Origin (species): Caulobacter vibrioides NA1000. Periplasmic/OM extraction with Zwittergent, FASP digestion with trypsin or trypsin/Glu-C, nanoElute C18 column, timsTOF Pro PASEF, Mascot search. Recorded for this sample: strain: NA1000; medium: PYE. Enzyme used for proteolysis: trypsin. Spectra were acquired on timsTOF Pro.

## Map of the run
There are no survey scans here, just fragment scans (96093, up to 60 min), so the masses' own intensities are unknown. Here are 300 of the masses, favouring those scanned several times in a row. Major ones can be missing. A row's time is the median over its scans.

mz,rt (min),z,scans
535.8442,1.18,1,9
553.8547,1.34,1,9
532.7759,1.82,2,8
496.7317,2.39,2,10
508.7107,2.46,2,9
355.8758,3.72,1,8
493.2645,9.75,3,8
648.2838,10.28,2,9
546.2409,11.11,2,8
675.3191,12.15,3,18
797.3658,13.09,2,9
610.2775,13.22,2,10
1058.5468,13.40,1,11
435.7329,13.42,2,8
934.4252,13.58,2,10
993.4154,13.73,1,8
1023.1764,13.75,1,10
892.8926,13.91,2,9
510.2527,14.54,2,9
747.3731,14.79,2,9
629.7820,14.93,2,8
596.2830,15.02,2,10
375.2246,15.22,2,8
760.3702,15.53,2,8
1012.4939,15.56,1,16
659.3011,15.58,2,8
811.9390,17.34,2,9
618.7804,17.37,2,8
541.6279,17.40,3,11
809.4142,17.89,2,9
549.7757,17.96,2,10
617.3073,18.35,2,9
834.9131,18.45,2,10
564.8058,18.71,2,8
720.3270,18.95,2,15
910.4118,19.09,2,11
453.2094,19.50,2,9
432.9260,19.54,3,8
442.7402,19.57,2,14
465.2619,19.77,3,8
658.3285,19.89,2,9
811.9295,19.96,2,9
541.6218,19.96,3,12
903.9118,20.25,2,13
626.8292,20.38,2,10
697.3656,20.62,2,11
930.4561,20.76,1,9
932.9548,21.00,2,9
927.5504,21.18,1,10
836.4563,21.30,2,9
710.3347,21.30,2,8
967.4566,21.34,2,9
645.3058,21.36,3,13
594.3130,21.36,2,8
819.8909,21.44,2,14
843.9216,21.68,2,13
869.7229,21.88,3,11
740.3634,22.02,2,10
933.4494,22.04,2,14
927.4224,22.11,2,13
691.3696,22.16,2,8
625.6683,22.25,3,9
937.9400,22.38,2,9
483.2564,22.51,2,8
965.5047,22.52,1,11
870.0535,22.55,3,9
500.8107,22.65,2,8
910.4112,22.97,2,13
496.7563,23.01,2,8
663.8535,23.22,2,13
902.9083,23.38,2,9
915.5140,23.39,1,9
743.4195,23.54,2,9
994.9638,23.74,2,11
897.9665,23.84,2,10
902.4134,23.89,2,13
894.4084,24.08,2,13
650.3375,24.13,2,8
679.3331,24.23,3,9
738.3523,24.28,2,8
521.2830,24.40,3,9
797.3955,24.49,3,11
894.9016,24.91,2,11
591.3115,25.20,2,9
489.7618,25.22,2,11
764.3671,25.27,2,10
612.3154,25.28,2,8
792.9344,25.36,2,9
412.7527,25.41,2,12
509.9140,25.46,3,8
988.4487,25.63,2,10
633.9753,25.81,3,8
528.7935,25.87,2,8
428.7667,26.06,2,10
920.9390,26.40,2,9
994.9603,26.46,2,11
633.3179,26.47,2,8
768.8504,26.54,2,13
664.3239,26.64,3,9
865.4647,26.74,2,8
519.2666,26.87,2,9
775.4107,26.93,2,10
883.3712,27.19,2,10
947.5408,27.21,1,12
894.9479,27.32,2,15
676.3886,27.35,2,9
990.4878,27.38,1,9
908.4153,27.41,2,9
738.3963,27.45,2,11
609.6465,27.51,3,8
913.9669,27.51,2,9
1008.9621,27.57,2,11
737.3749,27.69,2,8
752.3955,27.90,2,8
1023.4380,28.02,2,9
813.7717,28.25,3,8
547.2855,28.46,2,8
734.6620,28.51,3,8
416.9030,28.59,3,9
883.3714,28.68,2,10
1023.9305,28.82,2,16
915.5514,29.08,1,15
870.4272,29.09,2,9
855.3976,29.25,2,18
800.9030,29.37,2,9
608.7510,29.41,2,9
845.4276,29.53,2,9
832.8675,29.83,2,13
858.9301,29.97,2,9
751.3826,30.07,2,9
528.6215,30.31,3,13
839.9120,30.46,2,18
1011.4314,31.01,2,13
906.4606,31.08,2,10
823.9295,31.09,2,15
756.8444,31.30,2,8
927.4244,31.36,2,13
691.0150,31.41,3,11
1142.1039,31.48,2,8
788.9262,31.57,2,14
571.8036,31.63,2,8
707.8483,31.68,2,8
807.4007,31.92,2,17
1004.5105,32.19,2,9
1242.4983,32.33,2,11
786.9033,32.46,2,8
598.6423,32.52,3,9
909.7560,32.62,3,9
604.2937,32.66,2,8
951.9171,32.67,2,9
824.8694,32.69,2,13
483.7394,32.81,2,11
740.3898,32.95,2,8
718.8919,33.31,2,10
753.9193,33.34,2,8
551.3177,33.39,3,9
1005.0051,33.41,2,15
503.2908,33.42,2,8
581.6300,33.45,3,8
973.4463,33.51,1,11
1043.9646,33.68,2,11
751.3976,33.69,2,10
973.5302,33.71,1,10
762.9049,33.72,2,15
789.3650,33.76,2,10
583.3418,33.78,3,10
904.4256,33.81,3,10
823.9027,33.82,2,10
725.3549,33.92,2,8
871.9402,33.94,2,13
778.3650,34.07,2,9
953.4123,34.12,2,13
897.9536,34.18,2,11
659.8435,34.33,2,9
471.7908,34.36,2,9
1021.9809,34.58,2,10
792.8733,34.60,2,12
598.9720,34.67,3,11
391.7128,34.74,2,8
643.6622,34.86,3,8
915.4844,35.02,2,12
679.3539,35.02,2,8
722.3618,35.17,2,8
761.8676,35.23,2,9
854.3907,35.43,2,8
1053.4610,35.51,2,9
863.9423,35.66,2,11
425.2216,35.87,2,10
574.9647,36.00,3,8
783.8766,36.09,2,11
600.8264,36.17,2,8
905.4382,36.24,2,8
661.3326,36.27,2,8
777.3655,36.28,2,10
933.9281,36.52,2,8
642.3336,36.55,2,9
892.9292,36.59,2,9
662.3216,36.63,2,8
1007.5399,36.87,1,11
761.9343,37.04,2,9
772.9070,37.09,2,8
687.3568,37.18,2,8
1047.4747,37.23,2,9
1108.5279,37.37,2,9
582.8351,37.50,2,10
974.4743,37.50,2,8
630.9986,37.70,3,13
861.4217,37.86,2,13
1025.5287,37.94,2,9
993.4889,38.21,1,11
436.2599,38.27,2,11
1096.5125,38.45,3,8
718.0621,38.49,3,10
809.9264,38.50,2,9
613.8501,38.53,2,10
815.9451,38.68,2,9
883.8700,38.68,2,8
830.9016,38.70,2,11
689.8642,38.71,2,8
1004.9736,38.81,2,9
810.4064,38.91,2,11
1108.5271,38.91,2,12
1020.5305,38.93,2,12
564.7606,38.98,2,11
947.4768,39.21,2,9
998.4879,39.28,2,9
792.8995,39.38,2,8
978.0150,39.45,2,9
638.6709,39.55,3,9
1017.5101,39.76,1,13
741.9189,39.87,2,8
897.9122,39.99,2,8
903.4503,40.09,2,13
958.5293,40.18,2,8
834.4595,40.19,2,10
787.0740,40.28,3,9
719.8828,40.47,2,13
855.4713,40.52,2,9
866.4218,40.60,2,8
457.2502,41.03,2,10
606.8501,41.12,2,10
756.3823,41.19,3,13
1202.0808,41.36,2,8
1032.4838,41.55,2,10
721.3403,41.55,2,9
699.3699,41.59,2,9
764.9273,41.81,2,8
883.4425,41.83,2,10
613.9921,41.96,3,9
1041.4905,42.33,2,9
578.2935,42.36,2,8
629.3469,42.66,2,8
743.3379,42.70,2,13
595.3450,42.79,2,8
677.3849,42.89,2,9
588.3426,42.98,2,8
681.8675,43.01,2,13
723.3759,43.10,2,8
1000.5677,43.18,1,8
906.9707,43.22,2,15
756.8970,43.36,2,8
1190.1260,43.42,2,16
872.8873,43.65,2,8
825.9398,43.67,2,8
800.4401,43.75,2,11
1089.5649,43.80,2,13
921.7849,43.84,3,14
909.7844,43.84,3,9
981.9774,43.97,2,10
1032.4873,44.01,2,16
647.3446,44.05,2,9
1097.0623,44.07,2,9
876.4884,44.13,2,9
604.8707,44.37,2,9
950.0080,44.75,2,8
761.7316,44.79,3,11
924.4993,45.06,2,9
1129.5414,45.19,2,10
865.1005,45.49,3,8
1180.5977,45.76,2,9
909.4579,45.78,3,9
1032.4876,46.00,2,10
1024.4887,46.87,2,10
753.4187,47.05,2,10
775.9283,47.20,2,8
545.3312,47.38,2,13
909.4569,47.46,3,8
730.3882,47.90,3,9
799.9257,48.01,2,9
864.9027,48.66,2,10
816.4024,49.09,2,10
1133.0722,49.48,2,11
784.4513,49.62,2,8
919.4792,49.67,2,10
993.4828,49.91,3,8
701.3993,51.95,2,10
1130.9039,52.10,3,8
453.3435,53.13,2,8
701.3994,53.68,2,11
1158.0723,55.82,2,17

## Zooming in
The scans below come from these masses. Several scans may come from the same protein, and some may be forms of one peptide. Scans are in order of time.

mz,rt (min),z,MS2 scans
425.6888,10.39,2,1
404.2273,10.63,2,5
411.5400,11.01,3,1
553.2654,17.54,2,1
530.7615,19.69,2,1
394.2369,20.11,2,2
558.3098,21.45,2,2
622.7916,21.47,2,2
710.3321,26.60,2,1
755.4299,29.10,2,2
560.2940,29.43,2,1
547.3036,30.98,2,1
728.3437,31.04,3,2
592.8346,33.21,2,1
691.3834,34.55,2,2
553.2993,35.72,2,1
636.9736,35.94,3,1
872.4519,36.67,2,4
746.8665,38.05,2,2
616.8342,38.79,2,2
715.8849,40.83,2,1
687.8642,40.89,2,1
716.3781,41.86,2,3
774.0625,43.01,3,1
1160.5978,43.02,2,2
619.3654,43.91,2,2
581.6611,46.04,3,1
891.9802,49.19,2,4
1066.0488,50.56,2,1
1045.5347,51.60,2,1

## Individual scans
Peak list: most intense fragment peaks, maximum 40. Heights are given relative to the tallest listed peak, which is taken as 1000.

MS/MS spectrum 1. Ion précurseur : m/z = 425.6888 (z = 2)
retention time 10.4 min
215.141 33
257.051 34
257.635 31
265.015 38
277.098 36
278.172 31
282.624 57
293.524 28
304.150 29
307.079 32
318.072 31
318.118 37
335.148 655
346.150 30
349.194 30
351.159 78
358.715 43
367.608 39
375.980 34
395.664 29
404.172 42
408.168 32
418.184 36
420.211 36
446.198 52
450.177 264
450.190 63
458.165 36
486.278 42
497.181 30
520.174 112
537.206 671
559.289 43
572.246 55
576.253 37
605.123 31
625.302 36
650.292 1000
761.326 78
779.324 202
Ion assignments: [(335.148, "y(2)"), (450.177, "y(3)"), (537.206, "y(4)"), (650.292, "y(5)"), (779.324, "y(6)"), (318.118, "y(2)-NH3"), (520.174, "y(4)-NH3"), (761.326, "y(6)-H2O")]
Top candidate: AELSDC(+57.02)R
Chance of being right: 0.99

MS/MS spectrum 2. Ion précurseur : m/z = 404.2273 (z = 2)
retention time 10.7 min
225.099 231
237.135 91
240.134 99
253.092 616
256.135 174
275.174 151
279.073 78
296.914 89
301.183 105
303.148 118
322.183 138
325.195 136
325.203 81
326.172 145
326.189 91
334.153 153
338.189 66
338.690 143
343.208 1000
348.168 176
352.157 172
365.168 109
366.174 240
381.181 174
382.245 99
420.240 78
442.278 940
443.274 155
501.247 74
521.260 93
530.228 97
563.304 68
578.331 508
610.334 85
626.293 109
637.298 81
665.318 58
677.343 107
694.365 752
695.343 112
Ion assignments: [(343.208, "y(3)"), (442.278, "y(4)"), (694.365, "y(6)"), (366.174, "b(3)"), (677.343, "y(6)-NH3"), (348.168, "b(3)-H2O"), (338.189, "a(3)"), (225.099, "DH-CO internal"), (237.135, "HV internal"), (253.092, "DH internal")]
Top candidate: IDHVPAR
Chance of being right: 0.85

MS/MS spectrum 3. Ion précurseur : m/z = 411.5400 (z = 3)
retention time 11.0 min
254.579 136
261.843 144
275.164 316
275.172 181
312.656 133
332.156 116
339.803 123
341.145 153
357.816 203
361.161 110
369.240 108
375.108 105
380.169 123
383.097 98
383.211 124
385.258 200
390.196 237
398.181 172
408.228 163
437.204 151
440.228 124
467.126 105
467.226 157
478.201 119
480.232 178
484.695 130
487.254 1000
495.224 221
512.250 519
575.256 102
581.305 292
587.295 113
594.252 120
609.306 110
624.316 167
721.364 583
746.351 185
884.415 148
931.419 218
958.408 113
Ion assignments: [(275.172, "y(3)"), (390.196, "y(4)"), (487.254, "y(5)"), (624.316, "y(6)"), (312.656, "y(6)++"), (721.364, "y(7)"), (884.415, "y(8)"), (512.250, "b(4)"), (609.306, "b(5)"), (746.351, "b(6)"), (332.156, "b(3)-NH3"), (495.224, "b(4)-NH3"), (581.305, "a(5)"), (341.145, "PDGA internal"), (398.181, "YPH internal"), (575.256, "PHPDGA internal")]
Top candidate: KGYYPHPDGAK
Chance of being right: 0.99

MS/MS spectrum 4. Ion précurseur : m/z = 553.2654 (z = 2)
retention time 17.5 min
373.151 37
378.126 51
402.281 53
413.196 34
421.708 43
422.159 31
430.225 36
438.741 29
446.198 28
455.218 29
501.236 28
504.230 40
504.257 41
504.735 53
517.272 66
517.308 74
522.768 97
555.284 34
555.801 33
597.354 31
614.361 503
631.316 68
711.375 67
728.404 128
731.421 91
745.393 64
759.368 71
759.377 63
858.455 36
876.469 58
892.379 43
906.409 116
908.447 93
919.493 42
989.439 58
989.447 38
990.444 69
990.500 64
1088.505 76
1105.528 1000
Ion assignments: [(402.281, "y(3)"), (517.308, "y(4)"), (614.361, "y(5)"), (728.404, "y(6)"), (990.500, "y(8)"), (378.126, "b(3)"), (711.375, "y(6)-NH3"), (1105.528, "prec")]
Top candidate: DDFNPDKVR
Chance of being right: 0.99
Likely interfering peptide: VTM(+15.99)QNLNDR [z=2] - y(4) 517.272, y(5) 631.316, y(6) 759.377, y(7) 906.409

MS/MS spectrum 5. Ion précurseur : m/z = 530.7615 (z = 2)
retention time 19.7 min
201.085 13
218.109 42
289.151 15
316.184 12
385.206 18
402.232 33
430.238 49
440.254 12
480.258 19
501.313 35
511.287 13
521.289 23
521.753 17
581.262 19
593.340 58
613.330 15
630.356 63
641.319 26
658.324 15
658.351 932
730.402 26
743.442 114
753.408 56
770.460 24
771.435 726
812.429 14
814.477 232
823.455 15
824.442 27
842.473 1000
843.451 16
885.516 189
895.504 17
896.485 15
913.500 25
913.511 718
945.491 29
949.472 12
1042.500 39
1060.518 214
Ion assignments: [(480.258, "y(4)"), (593.340, "y(5)"), (730.402, "y(6)"), (945.491, "y(9)"), (581.262, "b(6)"), (521.753, "prec-H2O++"), (1060.518, "prec")]
Top candidate: DGGTHLSAFR
Chance of being right: 0.90
Likely interfering peptide: RATTVELAAQ [z=2] - y(3) 289.151, y(4) 402.232, b(4) 430.238, b(6) 658.351, b(7) 771.435, b(8) 842.473, b(9) 913.511

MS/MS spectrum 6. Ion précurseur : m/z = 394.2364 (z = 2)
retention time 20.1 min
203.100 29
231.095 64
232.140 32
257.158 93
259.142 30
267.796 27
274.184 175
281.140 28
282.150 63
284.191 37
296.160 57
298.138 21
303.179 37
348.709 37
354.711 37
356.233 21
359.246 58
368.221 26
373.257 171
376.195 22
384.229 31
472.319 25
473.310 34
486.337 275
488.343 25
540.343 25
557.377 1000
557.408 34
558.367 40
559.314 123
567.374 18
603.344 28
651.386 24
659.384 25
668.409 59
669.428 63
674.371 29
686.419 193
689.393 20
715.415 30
Ion assignments: [(274.184, "y(2)"), (373.257, "y(3)"), (486.337, "y(4)"), (557.377, "y(5)"), (686.419, "y(6)"), (231.095, "b(2)"), (257.158, "y(2)-NH3"), (356.233, "y(3)-NH3"), (540.343, "y(5)-NH3"), (668.409, "y(6)-H2O"), (203.100, "a(2)")]
Top candidate: TEALVVR
Chance of being right: 0.99

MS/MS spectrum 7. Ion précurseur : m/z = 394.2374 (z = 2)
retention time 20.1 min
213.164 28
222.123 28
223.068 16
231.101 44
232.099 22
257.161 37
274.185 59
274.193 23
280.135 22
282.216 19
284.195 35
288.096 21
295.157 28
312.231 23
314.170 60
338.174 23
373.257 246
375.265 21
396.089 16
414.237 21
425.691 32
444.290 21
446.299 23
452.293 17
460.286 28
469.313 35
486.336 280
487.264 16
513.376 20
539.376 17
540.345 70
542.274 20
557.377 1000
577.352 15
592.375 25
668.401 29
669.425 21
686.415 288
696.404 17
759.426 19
The same precursor as scan 6 and at about the same time. The peaks in common include scan 6's b(2), y(2), y(3), y(4), y(5) and y(6).
Ion assignments: [(274.185, "y(2)"), (373.257, "y(3)"), (486.336, "y(4)"), (557.377, "y(5)"), (686.415, "y(6)"), (231.101, "b(2)"), (257.161, "y(2)-NH3"), (469.313, "y(4)-NH3"), (540.345, "y(5)-NH3"), (668.401, "y(6)-H2O"), (284.195, "ALV internal"), (314.170, "EAL internal")]
Top candidate: TEALVVR
Chance of being right: 0.99

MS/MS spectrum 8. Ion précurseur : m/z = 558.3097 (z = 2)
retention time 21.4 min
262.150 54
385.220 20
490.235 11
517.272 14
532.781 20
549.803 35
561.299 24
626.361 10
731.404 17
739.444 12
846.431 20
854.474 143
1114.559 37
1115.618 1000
Ion assignments: [(262.150, "y(2)"), (561.299, "y(5)"), (731.404, "y(7)"), (846.431, "y(8)"), (385.220, "b(3)"), (626.361, "b(6)"), (739.444, "b(7)"), (854.474, "b(8)"), (549.803, "prec-NH3++"), (1115.618, "prec")]
Top candidate: LRDGLALDSR
Chance of being right: 0.99

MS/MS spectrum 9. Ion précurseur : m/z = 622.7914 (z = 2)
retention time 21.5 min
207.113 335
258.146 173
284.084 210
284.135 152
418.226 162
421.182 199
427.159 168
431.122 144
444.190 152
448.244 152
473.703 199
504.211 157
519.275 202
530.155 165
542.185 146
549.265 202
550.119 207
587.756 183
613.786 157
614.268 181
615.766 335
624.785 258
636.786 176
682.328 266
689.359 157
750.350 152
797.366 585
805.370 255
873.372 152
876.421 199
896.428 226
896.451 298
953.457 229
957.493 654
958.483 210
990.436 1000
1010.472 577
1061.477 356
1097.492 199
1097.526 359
Ion assignments: [(448.244, "y(4)"), (519.275, "y(5)"), (682.328, "y(6)"), (797.366, "y(7)"), (896.428, "y(8)"), (953.457, "y(9)"), (1010.472, "y(10)"), (1097.526, "y(11)"), (549.265, "y(11)++"), (258.146, "y(2)-H2O"), (207.113, "a(2)"), (613.786, "prec-H2O++"), (614.268, "prec-NH3++")]
Top candidate: FSGGVDYAATEK
Chance of being right: 0.99

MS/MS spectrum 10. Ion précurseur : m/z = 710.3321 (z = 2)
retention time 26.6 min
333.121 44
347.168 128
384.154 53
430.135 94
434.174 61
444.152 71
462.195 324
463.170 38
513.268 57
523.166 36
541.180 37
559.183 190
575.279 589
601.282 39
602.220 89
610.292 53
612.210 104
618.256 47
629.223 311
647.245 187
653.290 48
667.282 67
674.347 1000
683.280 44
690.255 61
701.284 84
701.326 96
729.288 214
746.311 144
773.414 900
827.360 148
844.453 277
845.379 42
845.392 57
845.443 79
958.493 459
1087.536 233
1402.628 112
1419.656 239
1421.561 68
Ion assignments: [(347.168, "y(3)"), (462.195, "y(4)"), (575.279, "y(5)"), (674.347, "y(6)"), (773.414, "y(7)"), (844.453, "y(8)"), (958.493, "y(9)"), (1087.536, "y(10)"), (333.121, "b(4)"), (647.245, "b(7)"), (746.311, "b(8)"), (845.379, "b(9)"), (601.282, "y(11)-NH3++"), (444.152, "b(5)-H2O"), (559.183, "b(6)-NH3"), (729.288, "b(8)-NH3"), (827.360, "b(9)-H2O"), (701.326, "prec-H2O++"), (1419.656, "prec")]
Top candidate: GGSMENAVVIDGDR
Chance of being right: 0.99

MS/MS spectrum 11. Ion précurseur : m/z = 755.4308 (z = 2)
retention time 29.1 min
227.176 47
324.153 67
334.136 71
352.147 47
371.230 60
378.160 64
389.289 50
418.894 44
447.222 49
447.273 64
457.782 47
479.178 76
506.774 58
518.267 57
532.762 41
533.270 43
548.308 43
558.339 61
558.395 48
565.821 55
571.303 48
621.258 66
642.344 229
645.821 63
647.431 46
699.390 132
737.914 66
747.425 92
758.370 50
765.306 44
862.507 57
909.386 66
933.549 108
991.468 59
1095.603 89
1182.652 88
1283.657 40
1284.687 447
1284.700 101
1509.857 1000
Ion assignments: [(558.395, "y(5)"), (1095.603, "y(10)"), (548.308, "y(10)++"), (1182.652, "y(11)"), (642.344, "y(12)++"), (227.176, "b(2)"), (991.468, "b(10)-H2O"), (1509.857, "prec")]
Top candidate: IITSYAESSGILKK
Chance of being right: 0.90

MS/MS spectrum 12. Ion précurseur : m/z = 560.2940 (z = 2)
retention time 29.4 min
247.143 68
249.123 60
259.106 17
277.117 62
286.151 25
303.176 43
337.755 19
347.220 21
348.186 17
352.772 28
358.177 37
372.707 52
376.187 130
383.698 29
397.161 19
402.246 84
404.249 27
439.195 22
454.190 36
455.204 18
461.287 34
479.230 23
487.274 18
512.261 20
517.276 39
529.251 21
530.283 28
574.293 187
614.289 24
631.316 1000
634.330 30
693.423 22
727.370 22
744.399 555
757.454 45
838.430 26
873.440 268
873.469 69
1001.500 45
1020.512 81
Ion assignments: [(303.176, "y(2)"), (402.246, "y(3)"), (517.276, "y(4)"), (574.293, "y(5)"), (631.316, "y(6)"), (744.399, "y(7)"), (372.707, "y(7)++"), (873.440, "y(8)"), (1020.512, "y(9)"), (247.143, "b(2)"), (376.187, "b(3)"), (286.151, "y(2)-NH3"), (614.289, "y(6)-NH3"), (727.370, "y(7)-NH3"), (358.177, "b(3)-H2O"), (249.123, "FE-CO internal"), (259.106, "FE-H2O internal"), (277.117, "FE internal")]
Top candidate: VFEIGGDVQR
Chance of being right: 0.99

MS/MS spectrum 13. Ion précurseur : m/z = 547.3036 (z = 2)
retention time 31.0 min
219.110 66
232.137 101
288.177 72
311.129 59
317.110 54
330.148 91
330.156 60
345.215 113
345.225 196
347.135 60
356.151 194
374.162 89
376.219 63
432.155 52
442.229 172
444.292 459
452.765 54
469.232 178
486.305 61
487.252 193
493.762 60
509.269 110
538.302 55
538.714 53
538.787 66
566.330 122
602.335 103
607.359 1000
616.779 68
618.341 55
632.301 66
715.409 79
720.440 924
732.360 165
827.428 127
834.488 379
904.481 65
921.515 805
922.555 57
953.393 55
Ion assignments: [(232.137, "y(2)"), (345.225, "y(3)"), (444.292, "y(4)"), (607.359, "y(5)"), (720.440, "y(6)"), (834.488, "y(7)"), (921.515, "y(8)"), (374.162, "b(4)"), (487.252, "b(5)"), (904.481, "y(8)-NH3"), (356.151, "b(4)-H2O"), (469.232, "b(5)-H2O"), (632.301, "b(6)-H2O"), (732.360, "b(7)-NH3"), (538.302, "prec-H2O++"), (538.787, "prec-NH3++")]
Top candidate: TASNLYVLGR
Chance of being right: 0.99

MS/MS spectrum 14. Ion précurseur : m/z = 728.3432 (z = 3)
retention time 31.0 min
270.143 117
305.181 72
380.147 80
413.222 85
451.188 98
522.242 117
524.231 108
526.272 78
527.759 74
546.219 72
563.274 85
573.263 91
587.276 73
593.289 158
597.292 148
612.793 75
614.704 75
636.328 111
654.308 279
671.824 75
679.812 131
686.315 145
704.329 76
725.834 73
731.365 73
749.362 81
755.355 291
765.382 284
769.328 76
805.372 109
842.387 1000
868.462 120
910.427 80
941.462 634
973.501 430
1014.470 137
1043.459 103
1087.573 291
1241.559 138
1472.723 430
Ion assignments: [(305.181, "y(3)"), (597.292, "y(5)"), (654.308, "y(6)"), (755.355, "y(7)"), (842.387, "y(8)"), (941.462, "y(9)"), (593.289, "b(6)"), (765.382, "b(8)"), (1043.459, "b(10)"), (910.427, "b(9)-H2O"), (380.147, "TYD internal")]
Top candidate: ALTGSYATYDAQVSTGYETGK
Chance of being right: 0.90

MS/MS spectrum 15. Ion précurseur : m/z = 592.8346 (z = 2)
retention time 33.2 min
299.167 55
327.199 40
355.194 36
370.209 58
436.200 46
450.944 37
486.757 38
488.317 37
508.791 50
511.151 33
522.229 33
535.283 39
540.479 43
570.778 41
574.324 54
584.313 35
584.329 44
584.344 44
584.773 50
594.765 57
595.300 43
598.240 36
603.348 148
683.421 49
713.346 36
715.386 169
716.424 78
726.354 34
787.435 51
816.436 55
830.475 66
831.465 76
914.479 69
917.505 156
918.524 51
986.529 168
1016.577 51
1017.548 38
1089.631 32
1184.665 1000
Ion assignments: [(488.317, "y(4)"), (603.348, "y(5)"), (716.424, "y(6)"), (830.475, "y(7)"), (917.505, "y(8)"), (1016.577, "y(9)"), (508.791, "y(9)++"), (355.194, "b(4)"), (584.329, "prec-NH3++"), (1184.665, "prec")]
Top candidate: PAVSNLDLTVR
Chance of being right: 0.99

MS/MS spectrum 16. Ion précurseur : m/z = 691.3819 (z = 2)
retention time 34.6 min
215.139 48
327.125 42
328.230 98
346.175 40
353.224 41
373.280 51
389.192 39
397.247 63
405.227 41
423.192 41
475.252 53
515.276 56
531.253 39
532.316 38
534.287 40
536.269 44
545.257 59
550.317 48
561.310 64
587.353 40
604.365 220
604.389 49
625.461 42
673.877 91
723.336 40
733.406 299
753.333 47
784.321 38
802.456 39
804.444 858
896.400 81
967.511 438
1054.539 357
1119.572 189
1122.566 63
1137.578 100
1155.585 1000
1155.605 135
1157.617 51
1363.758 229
Ion assignments: [(373.280, "y(3)"), (604.365, "y(6)"), (733.406, "y(7)"), (804.444, "y(8)"), (967.511, "y(9)"), (1054.539, "y(10)"), (1155.585, "y(11)"), (1122.566, "b(11)"), (475.252, "y(9)-H2O++"), (1137.578, "y(11)-H2O"), (397.247, "b(4)-H2O"), (215.139, "IT internal")]
Top candidate: IITSYAESSGILK
Chance of being right: 0.99

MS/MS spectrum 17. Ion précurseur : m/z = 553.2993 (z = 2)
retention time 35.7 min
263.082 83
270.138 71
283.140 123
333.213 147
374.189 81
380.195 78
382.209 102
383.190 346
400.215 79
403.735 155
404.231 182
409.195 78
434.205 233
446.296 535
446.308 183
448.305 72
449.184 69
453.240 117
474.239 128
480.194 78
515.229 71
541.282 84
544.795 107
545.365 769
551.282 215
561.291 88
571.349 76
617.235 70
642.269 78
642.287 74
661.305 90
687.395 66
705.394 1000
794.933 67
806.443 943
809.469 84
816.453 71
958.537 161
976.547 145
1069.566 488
Ion assignments: [(333.213, "y(3)"), (446.296, "y(4)"), (545.365, "y(5)"), (705.394, "y(6)"), (806.443, "y(7)"), (976.547, "y(9)"), (958.537, "y(9)-H2O"), (383.190, "b(4)-H2O"), (642.287, "b(6)-H2O"), (474.239, "LTC(+57.02)V internal")]
Top candidate: EGLTC(+57.02)VLSVK
Chance of being right: 0.99

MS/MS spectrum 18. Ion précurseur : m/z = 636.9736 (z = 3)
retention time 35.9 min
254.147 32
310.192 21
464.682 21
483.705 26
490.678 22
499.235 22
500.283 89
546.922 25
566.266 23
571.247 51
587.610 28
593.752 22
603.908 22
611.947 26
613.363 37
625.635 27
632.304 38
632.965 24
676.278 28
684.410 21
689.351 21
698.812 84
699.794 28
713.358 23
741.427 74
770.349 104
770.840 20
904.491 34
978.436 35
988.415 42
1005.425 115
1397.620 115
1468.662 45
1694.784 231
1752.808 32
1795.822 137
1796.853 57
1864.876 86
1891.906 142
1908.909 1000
Ion assignments: [(500.283, "y(4)"), (613.363, "y(5)"), (684.410, "y(6)"), (741.427, "y(7)"), (904.491, "y(8)"), (698.812, "y(12)++"), (1694.784, "y(16)"), (1795.822, "y(17)"), (1005.425, "b(10)"), (254.147, "b(3)-H2O"), (1908.909, "prec")]
Top candidate: LTGVAAPINDYGAIQQPK with an iron(III) ion in place of three protons (+52.911 Da) (unlocalised)
Chance of being right: 0.40

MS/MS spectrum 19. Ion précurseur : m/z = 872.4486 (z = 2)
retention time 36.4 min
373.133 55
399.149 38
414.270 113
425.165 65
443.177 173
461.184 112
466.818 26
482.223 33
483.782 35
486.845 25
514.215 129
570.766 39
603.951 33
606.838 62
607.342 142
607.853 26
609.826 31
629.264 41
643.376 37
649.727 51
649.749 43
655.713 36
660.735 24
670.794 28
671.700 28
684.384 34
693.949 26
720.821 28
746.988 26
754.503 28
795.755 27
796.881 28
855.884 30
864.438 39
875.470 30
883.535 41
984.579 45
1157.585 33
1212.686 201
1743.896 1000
Ion assignments: [(414.270, "y(4)"), (754.503, "y(7)"), (883.535, "y(8)"), (984.579, "y(9)"), (1212.686, "y(11)"), (606.838, "y(11)++"), (461.184, "b(4)"), (483.782, "y(9)-H2O++"), (684.384, "y(13)-NH3++"), (443.177, "b(4)-H2O"), (514.215, "b(5)-H2O"), (1743.896, "prec")]
Top candidate: (+42.01)-TDTTAPMTEALRPVAK
Chance of being right: 0.90

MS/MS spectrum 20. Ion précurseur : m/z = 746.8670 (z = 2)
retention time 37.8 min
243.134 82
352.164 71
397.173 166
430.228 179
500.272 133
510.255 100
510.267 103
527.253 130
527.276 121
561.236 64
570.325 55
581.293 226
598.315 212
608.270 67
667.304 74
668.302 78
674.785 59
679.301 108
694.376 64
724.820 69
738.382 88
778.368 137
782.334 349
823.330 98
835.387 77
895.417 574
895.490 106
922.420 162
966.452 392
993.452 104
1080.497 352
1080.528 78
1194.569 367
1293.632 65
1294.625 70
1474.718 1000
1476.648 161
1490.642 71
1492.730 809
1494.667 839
Ion assignments: [(667.304, "y(5)"), (782.334, "y(6)"), (895.417, "y(7)"), (966.452, "y(8)"), (1194.569, "y(10)"), (1293.632, "y(11)"), (527.276, "b(5)"), (598.315, "b(6)"), (397.173, "b(4)-NH3"), (510.255, "b(5)-NH3"), (581.293, "b(6)-NH3"), (694.376, "b(7)-NH3"), (570.325, "a(6)"), (1492.730, "prec"), (1294.625, "y(11) 13C")]
Top candidate: QAVDLAIDEESFR
Chance of being right: 0.99

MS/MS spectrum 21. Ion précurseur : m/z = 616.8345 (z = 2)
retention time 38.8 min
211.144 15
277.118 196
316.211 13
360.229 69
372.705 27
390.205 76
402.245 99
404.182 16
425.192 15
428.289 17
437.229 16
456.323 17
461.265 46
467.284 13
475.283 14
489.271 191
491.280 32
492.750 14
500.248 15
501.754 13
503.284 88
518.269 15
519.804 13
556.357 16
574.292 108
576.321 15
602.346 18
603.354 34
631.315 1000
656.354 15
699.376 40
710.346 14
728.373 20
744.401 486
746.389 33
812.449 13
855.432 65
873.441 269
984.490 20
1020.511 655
Relative to scan 12, the neutral mass is about 113.08 Da heavier. Shared peaks include scan 12's y(3), y(5), y(6), y(7), y(7)++, y(8) and y(9). Moved by the same mass: that scan's b(2) to 360.229 (b(3) here), b(3) to 489.271 (b(4) here).
Ion assignments: [(402.245, "y(3)"), (574.292, "y(5)"), (631.315, "y(6)"), (744.401, "y(7)"), (372.705, "y(7)++"), (873.441, "y(8)"), (437.229, "y(8)++"), (1020.511, "y(9)"), (360.229, "b(3)"), (489.271, "b(4)"), (602.346, "b(5)"), (500.248, "y(4)-NH3"), (855.432, "y(8)-H2O"), (501.754, "y(9)-H2O++"), (277.118, "FE internal"), (390.205, "FEI internal")]
Top candidate: LVFEIGGDVQR
Chance of being right: 0.99

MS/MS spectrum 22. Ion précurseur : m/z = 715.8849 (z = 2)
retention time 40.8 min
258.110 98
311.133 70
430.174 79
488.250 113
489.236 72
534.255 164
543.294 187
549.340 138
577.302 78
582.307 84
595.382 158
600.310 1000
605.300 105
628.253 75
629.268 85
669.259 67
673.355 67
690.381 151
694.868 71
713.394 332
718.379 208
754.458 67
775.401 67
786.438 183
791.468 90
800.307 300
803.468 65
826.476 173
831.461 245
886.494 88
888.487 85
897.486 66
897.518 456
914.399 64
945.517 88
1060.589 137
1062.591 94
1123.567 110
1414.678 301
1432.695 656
Ion assignments: [(543.294, "y(6)"), (600.310, "y(7)"), (713.394, "y(8)"), (826.476, "y(9)"), (897.518, "y(10)"), (1060.589, "y(11)"), (258.110, "b(3)"), (534.255, "b(5)"), (605.300, "b(6)"), (718.379, "b(7)"), (831.461, "b(8)"), (888.487, "b(9)"), (577.302, "a(6)"), (690.381, "a(7)"), (803.468, "a(8)")]
Top candidate: AGELYALLGPNGAGK
Chance of being right: 0.99

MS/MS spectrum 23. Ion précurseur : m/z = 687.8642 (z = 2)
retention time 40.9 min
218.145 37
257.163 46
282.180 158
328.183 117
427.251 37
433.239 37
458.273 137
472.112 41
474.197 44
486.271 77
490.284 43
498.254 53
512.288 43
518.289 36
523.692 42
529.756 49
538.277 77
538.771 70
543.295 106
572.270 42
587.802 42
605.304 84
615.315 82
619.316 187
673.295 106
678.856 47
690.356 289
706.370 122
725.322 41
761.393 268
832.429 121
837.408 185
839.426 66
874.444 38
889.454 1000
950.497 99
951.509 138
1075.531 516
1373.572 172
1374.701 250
Ion assignments: [(433.239, "y(4)"), (619.316, "y(5)"), (690.356, "y(6)"), (761.393, "y(7)"), (832.429, "y(8)"), (889.454, "y(9)"), (1075.531, "y(10)"), (538.277, "y(10)++"), (587.802, "y(11)++"), (486.271, "b(4)"), (543.295, "b(5)"), (529.756, "y(10)-NH3++"), (282.180, "b(3)-H2O"), (458.273, "a(4)"), (678.856, "prec-H2O++")]
Top candidate: LSVWGAAAWQSAK
Chance of being right: 0.99

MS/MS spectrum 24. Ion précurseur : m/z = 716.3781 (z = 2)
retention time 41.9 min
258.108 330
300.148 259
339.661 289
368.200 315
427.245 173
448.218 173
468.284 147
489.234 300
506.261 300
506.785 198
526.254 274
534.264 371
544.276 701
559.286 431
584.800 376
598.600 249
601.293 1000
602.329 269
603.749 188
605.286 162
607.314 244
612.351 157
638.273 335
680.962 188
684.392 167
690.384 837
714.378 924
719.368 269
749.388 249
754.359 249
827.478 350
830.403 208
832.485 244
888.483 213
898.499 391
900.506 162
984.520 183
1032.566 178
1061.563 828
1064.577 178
Relative to scan 22, the neutral mass is about 0.99 Da heavier. The peaks in common include scan 22's b(3), b(6) and b(9). Shifted by that mass: scan 22's y(6) to 544.276, y(7) to 601.293, y(8) to 714.378, y(10) to 898.499, y(11) to 1061.563.
Ion assignments: [(544.276, "y(6)"), (601.293, "y(7)"), (714.378, "y(8)"), (898.499, "y(10)"), (1061.563, "y(11)"), (258.108, "b(3)"), (605.286, "b(6)"), (888.483, "b(9)")]
Top candidate: AGELYALLGPN(+0.98)GAGK
Chance of being right: 0.80

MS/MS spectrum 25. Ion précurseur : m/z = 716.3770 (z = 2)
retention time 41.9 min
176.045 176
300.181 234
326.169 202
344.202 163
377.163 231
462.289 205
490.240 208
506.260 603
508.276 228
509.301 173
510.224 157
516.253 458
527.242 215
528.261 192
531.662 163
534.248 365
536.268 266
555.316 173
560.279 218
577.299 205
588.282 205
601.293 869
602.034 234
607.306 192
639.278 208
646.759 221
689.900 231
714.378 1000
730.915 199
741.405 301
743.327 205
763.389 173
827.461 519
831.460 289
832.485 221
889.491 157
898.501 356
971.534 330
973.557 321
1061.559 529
Compared with scan 22, this peptide measures about 0.98 Da heavier. Shared peaks include that scan's b(8). Moved by the same mass: that scan's y(7) to 601.293, y(8) to 714.378, y(9) to 827.461, y(10) to 898.501, y(11) to 1061.559.
Ion assignments: [(601.293, "y(7)"), (714.378, "y(8)"), (827.461, "y(9)"), (898.501, "y(10)"), (1061.559, "y(11)"), (831.460, "b(8)"), (527.242, "y(6)-NH3")]
Top candidate: AGELYALLGPN(+0.98)GAGK
Chance of being right: 0.70

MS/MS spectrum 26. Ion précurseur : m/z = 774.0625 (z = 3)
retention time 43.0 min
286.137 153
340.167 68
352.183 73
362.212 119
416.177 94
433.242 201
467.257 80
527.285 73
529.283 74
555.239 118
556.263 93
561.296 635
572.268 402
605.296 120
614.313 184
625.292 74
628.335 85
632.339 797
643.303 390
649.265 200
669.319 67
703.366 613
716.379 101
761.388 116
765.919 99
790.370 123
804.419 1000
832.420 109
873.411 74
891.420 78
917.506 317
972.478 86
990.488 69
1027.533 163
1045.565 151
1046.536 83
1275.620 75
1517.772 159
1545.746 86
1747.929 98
Ion assignments: [(433.242, "y(5)"), (561.296, "y(7)"), (632.339, "y(8)"), (703.366, "y(9)"), (804.419, "y(10)"), (917.506, "y(11)"), (1045.565, "y(12)"), (765.919, "y(17)++"), (416.177, "b(4)"), (572.268, "b(6)"), (643.303, "b(7)"), (790.370, "b(8)"), (891.420, "b(9)"), (990.488, "b(10)"), (1275.620, "b(13)"), (628.335, "y(14)-H2O++"), (555.239, "b(6)-NH3"), (625.292, "b(7)-H2O"), (873.411, "b(9)-H2O"), (972.478, "b(10)-H2O"), (286.137, "EGV internal")]
Top candidate: ASQEGVAFTVGEVQITAAGAAGSAK
Chance of being right: 0.99

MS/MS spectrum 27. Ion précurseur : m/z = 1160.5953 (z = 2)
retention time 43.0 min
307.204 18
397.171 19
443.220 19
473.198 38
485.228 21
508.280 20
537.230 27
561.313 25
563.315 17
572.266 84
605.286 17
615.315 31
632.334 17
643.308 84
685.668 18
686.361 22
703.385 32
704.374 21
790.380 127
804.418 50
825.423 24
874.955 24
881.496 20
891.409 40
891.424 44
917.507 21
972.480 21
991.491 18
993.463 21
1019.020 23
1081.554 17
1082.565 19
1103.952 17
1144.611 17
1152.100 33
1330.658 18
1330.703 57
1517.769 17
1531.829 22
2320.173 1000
The same neutral mass as scan 26, at another charge and at about the same time. Shared peaks include scan 26's b(6), b(7), b(8), b(9), y(8), y(10) and y(11).
Ion assignments: [(632.334, "y(8)"), (703.385, "y(9)"), (804.418, "y(10)"), (917.507, "y(11)"), (1144.611, "y(13)"), (1330.703, "y(15)"), (874.955, "y(19)++"), (1081.554, "y(23)++"), (473.198, "b(5)"), (572.266, "b(6)"), (643.308, "b(7)"), (790.380, "b(8)"), (891.424, "b(9)"), (615.315, "y(8)-NH3"), (972.480, "b(10)-H2O"), (1152.100, "prec-NH3++"), (2320.173, "prec")]
Top candidate: ASQEGVAFTVGEVQITAAGAAGSAK
Chance of being right: 0.99

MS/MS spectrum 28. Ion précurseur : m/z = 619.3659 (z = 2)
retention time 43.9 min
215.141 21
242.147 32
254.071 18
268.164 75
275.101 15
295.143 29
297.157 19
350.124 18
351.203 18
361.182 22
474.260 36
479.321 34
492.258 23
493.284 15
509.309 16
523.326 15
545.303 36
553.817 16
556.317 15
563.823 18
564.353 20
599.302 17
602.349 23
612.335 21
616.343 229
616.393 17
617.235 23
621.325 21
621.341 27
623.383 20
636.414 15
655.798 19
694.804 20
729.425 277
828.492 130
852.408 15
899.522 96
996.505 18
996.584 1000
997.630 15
Ion assignments: [(361.182, "y(3)"), (474.260, "y(4)"), (545.303, "y(5)"), (616.343, "y(6)"), (729.425, "y(7)"), (828.492, "y(8)"), (899.522, "y(9)"), (996.584, "y(10)"), (242.147, "b(2)"), (509.309, "b(5)"), (553.817, "y(11)-H2O++"), (268.164, "PAV internal"), (297.157, "QPA internal"), (523.326, "PAVLAA internal")]
Top candidate: LQPAVLAALEGR
Chance of being right: 0.99

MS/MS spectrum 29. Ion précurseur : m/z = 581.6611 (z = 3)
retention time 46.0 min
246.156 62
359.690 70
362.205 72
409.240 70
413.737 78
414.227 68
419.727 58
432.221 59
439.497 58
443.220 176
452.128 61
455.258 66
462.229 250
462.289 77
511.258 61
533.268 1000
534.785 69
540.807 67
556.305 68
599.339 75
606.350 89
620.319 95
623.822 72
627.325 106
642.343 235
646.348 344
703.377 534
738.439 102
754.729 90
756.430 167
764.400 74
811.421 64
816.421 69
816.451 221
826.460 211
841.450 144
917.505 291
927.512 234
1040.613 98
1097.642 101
Ion assignments: [(246.156, "y(2)"), (462.229, "y(4)"), (533.268, "y(5)"), (646.348, "y(6)"), (703.377, "y(7)"), (816.451, "y(8)"), (917.505, "y(9)"), (642.343, "b(6)"), (826.460, "b(8)"), (413.737, "b(8)++"), (927.512, "b(9)"), (599.339, "y(12)-NH3++"), (511.258, "b(5)-H2O"), (455.258, "b(9)-H2O++"), (540.807, "b(11)-NH3++")]
Top candidate: AKAEELLATLGLASEAR
Chance of being right: 0.99

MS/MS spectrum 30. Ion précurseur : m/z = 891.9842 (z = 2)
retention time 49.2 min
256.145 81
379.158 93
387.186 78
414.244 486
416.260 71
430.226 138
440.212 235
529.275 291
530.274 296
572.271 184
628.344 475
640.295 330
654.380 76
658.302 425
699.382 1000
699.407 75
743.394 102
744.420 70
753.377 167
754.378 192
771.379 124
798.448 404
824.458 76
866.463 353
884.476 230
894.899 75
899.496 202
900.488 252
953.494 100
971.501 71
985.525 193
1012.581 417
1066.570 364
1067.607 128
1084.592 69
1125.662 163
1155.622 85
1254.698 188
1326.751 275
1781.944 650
Ion assignments: [(414.244, "y(4)"), (529.275, "y(5)"), (628.344, "y(6)"), (699.382, "y(7)"), (798.448, "y(8)"), (899.496, "y(9)"), (1012.581, "y(10)"), (1125.662, "y(11)"), (658.302, "b(7)"), (884.476, "b(9)"), (985.525, "b(10)"), (1084.592, "b(11)"), (1155.622, "b(12)"), (1254.698, "b(13)"), (440.212, "b(5)-H2O"), (640.295, "b(7)-H2O"), (753.377, "b(8)-H2O"), (866.463, "b(9)-H2O"), (1066.570, "b(11)-H2O")]
Top candidate: SIAGEAEILTVAVDPAAR
Chance of being right: 0.90

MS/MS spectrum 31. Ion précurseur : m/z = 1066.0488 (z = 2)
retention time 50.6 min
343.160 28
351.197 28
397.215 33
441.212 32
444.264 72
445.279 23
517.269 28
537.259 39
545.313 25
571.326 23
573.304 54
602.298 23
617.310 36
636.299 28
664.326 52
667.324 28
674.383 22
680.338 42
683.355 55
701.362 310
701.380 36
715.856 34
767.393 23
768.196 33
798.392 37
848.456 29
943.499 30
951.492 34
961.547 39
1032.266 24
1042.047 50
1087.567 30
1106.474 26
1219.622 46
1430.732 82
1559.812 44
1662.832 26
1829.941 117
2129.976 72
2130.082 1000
Ion assignments: [(517.269, "y(5)"), (848.456, "y(8)"), (961.547, "y(9)"), (1430.732, "y(14)"), (715.856, "y(14)++"), (1829.941, "y(18)"), (573.304, "b(6)"), (701.362, "b(7)"), (683.355, "b(7)-H2O"), (545.313, "a(6)"), (343.160, "GVDA internal"), (445.279, "IAIF internal")]
Top candidate: MVAGLTQPDAGEIAIFGVDAR
Chance of being right: 0.90

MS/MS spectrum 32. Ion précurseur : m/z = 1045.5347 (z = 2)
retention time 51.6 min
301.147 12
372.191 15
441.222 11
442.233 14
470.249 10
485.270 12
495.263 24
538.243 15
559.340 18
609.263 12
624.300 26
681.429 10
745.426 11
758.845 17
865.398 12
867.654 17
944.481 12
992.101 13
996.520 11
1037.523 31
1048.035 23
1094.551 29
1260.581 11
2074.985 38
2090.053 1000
Ion assignments: [(559.340, "y(5)"), (745.426, "y(6)"), (1094.551, "y(9)"), (442.233, "b(5)"), (996.520, "b(11)"), (495.263, "b(6)-H2O"), (624.300, "b(7)-NH3"), (2090.053, "prec")]
Top candidate: LGGDVAQAANVDYAWELIGK
Chance of being right: 0.60

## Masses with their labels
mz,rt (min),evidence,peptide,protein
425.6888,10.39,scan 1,AELSDC(+57.02)R,lpxC
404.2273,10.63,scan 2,IDHVPAR,TonB-dependent receptor (A0A0H3C8C8)
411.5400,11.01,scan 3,KGYYPHPDGAK,Ribosomal-protein-S18-alanine acetyltransferase (A0A0H3C3N4)
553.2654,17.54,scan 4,DDFNPDKVR,gyrB
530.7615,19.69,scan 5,DGGTHLSAFR,gyrB
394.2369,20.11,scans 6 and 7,TEALVVR,ABC transporter ATP-binding protein (A0A0H3C816)
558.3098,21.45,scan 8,LRDGLALDSR,SWIM zinc finger family protein (A0A0H3CC00)
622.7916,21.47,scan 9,FSGGVDYAATEK,TonB-dependent receptor (A0A0H3C8C8)
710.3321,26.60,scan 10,GGSMENAVVIDGDR,lpxC
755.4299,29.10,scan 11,IITSYAESSGILKK,gyrB
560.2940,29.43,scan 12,VFEIGGDVQR,TonB-dependent receptor (A0A0H3C8C8)
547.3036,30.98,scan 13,TASNLYVLGR,Glucosamine-6-phosphate deaminase (A0A0H3C5F8)
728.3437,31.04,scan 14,ALTGSYATYDAQVSTGYETGK,TonB-dependent receptor (A0A0H3C8C8)
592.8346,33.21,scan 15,PAVSNLDLTVR,ABC transporter ATP-binding protein (A0A0H3C816)
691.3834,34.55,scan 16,IITSYAESSGILK,gyrB
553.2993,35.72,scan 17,EGLTC(+57.02)VLSVK,gyrB
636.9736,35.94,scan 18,LTGVAAPINDYGAIQQPK + an iron(III) ion in place of three protons (+52.911 Da) (site open) (only a guess),"TonB-dependent receptor (A0A0H3C8C8), if the peptide is right"
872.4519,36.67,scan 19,(+42.01)-TDTTAPMTEALRPVAK,Conserved hypothetical membrane protein (A0A0H3C6I9)
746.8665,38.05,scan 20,QAVDLAIDEESFR,lpxC
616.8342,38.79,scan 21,LVFEIGGDVQR,TonB-dependent receptor (A0A0H3C8C8)
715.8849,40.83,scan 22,AGELYALLGPNGAGK,ABC transporter ATP-binding protein (A0A0H3C816)
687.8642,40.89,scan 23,LSVWGAAAWQSAK,TonB-dependent receptor (A0A0H3C8C8)
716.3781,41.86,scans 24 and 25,AGELYALLGPN(+0.98)GAGK (uncertain),"ABC transporter ATP-binding protein (A0A0H3C816), if the peptide is right"
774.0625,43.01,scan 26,ASQEGVAFTVGEVQITAAGAAGSAK,TonB-dependent receptor (A0A0H3C8C8)
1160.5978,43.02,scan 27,ASQEGVAFTVGEVQITAAGAAGSAK,TonB-dependent receptor (A0A0H3C8C8)
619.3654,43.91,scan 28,LQPAVLAALEGR,SWIM zinc finger family protein (A0A0H3CC00)
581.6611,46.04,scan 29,AKAEELLATLGLASEAR,ABC transporter ATP-binding protein (A0A0H3C816)
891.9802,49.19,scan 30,SIAGEAEILTVAVDPAAR,Ribosomal-protein-S18-alanine acetyltransferase (A0A0H3C3N4)
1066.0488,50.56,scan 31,MVAGLTQPDAGEIAIFGVDAR,ABC transporter ATP-binding protein (A0A0H3C816)
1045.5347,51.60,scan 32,LGGDVAQAANVDYAWELIGK (uncertain),"TonB-dependent receptor (A0A0H3C8C8), if the peptide is right"

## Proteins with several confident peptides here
- Scans 1, 10 and 20: 3 peptides of UDP-3-O-acyl-N-acetylglucosamine deacetylase (lpxC, A0A0H3C9F2). These scans cover residues 174-193 and 212-225 of its 298 residues.
- Scans 2, 9, 12, 14, 21, 23, 26 and 27: 7 peptides of TonB-dependent receptor (CCNA_01859, A0A0H3C8C8). These scans cover residues 30-54, 179-199, 349-359, 546-558, 574-580 and 582-593 of its 677 residues. Scans 18 and 32 may belong here too.
- Scans 3 and 30: 2 peptides of Ribosomal-protein-S18-alanine acetyltransferase (CCNA_00056, A0A0H3C3N4). These scans cover residues 61-78 and 129-139 of its 150 residues.
- Scans 4, 5, 11, 16 and 17: 5 peptides of DNA gyrase subunit B (gyrB, B8GXQ0). These scans cover residues 294-303, 309-322, 334-343 and 498-506 of its 805 residues.
- Scans 6, 7, 15, 22, 29 and 31: 5 peptides of ABC transporter ATP-binding protein (CCNA_00881, A0A0H3C816). These scans cover residues 6-12, 21-46, 52-72 and 117-133 of its 250 residues. Scans 24 and 25 may belong here too.
- Scans 8 and 28: 2 peptides of SWIM zinc finger family protein (CCNA_03596, A0A0H3CC00). These scans cover residues 101-110 and 123-134 of its 135 residues.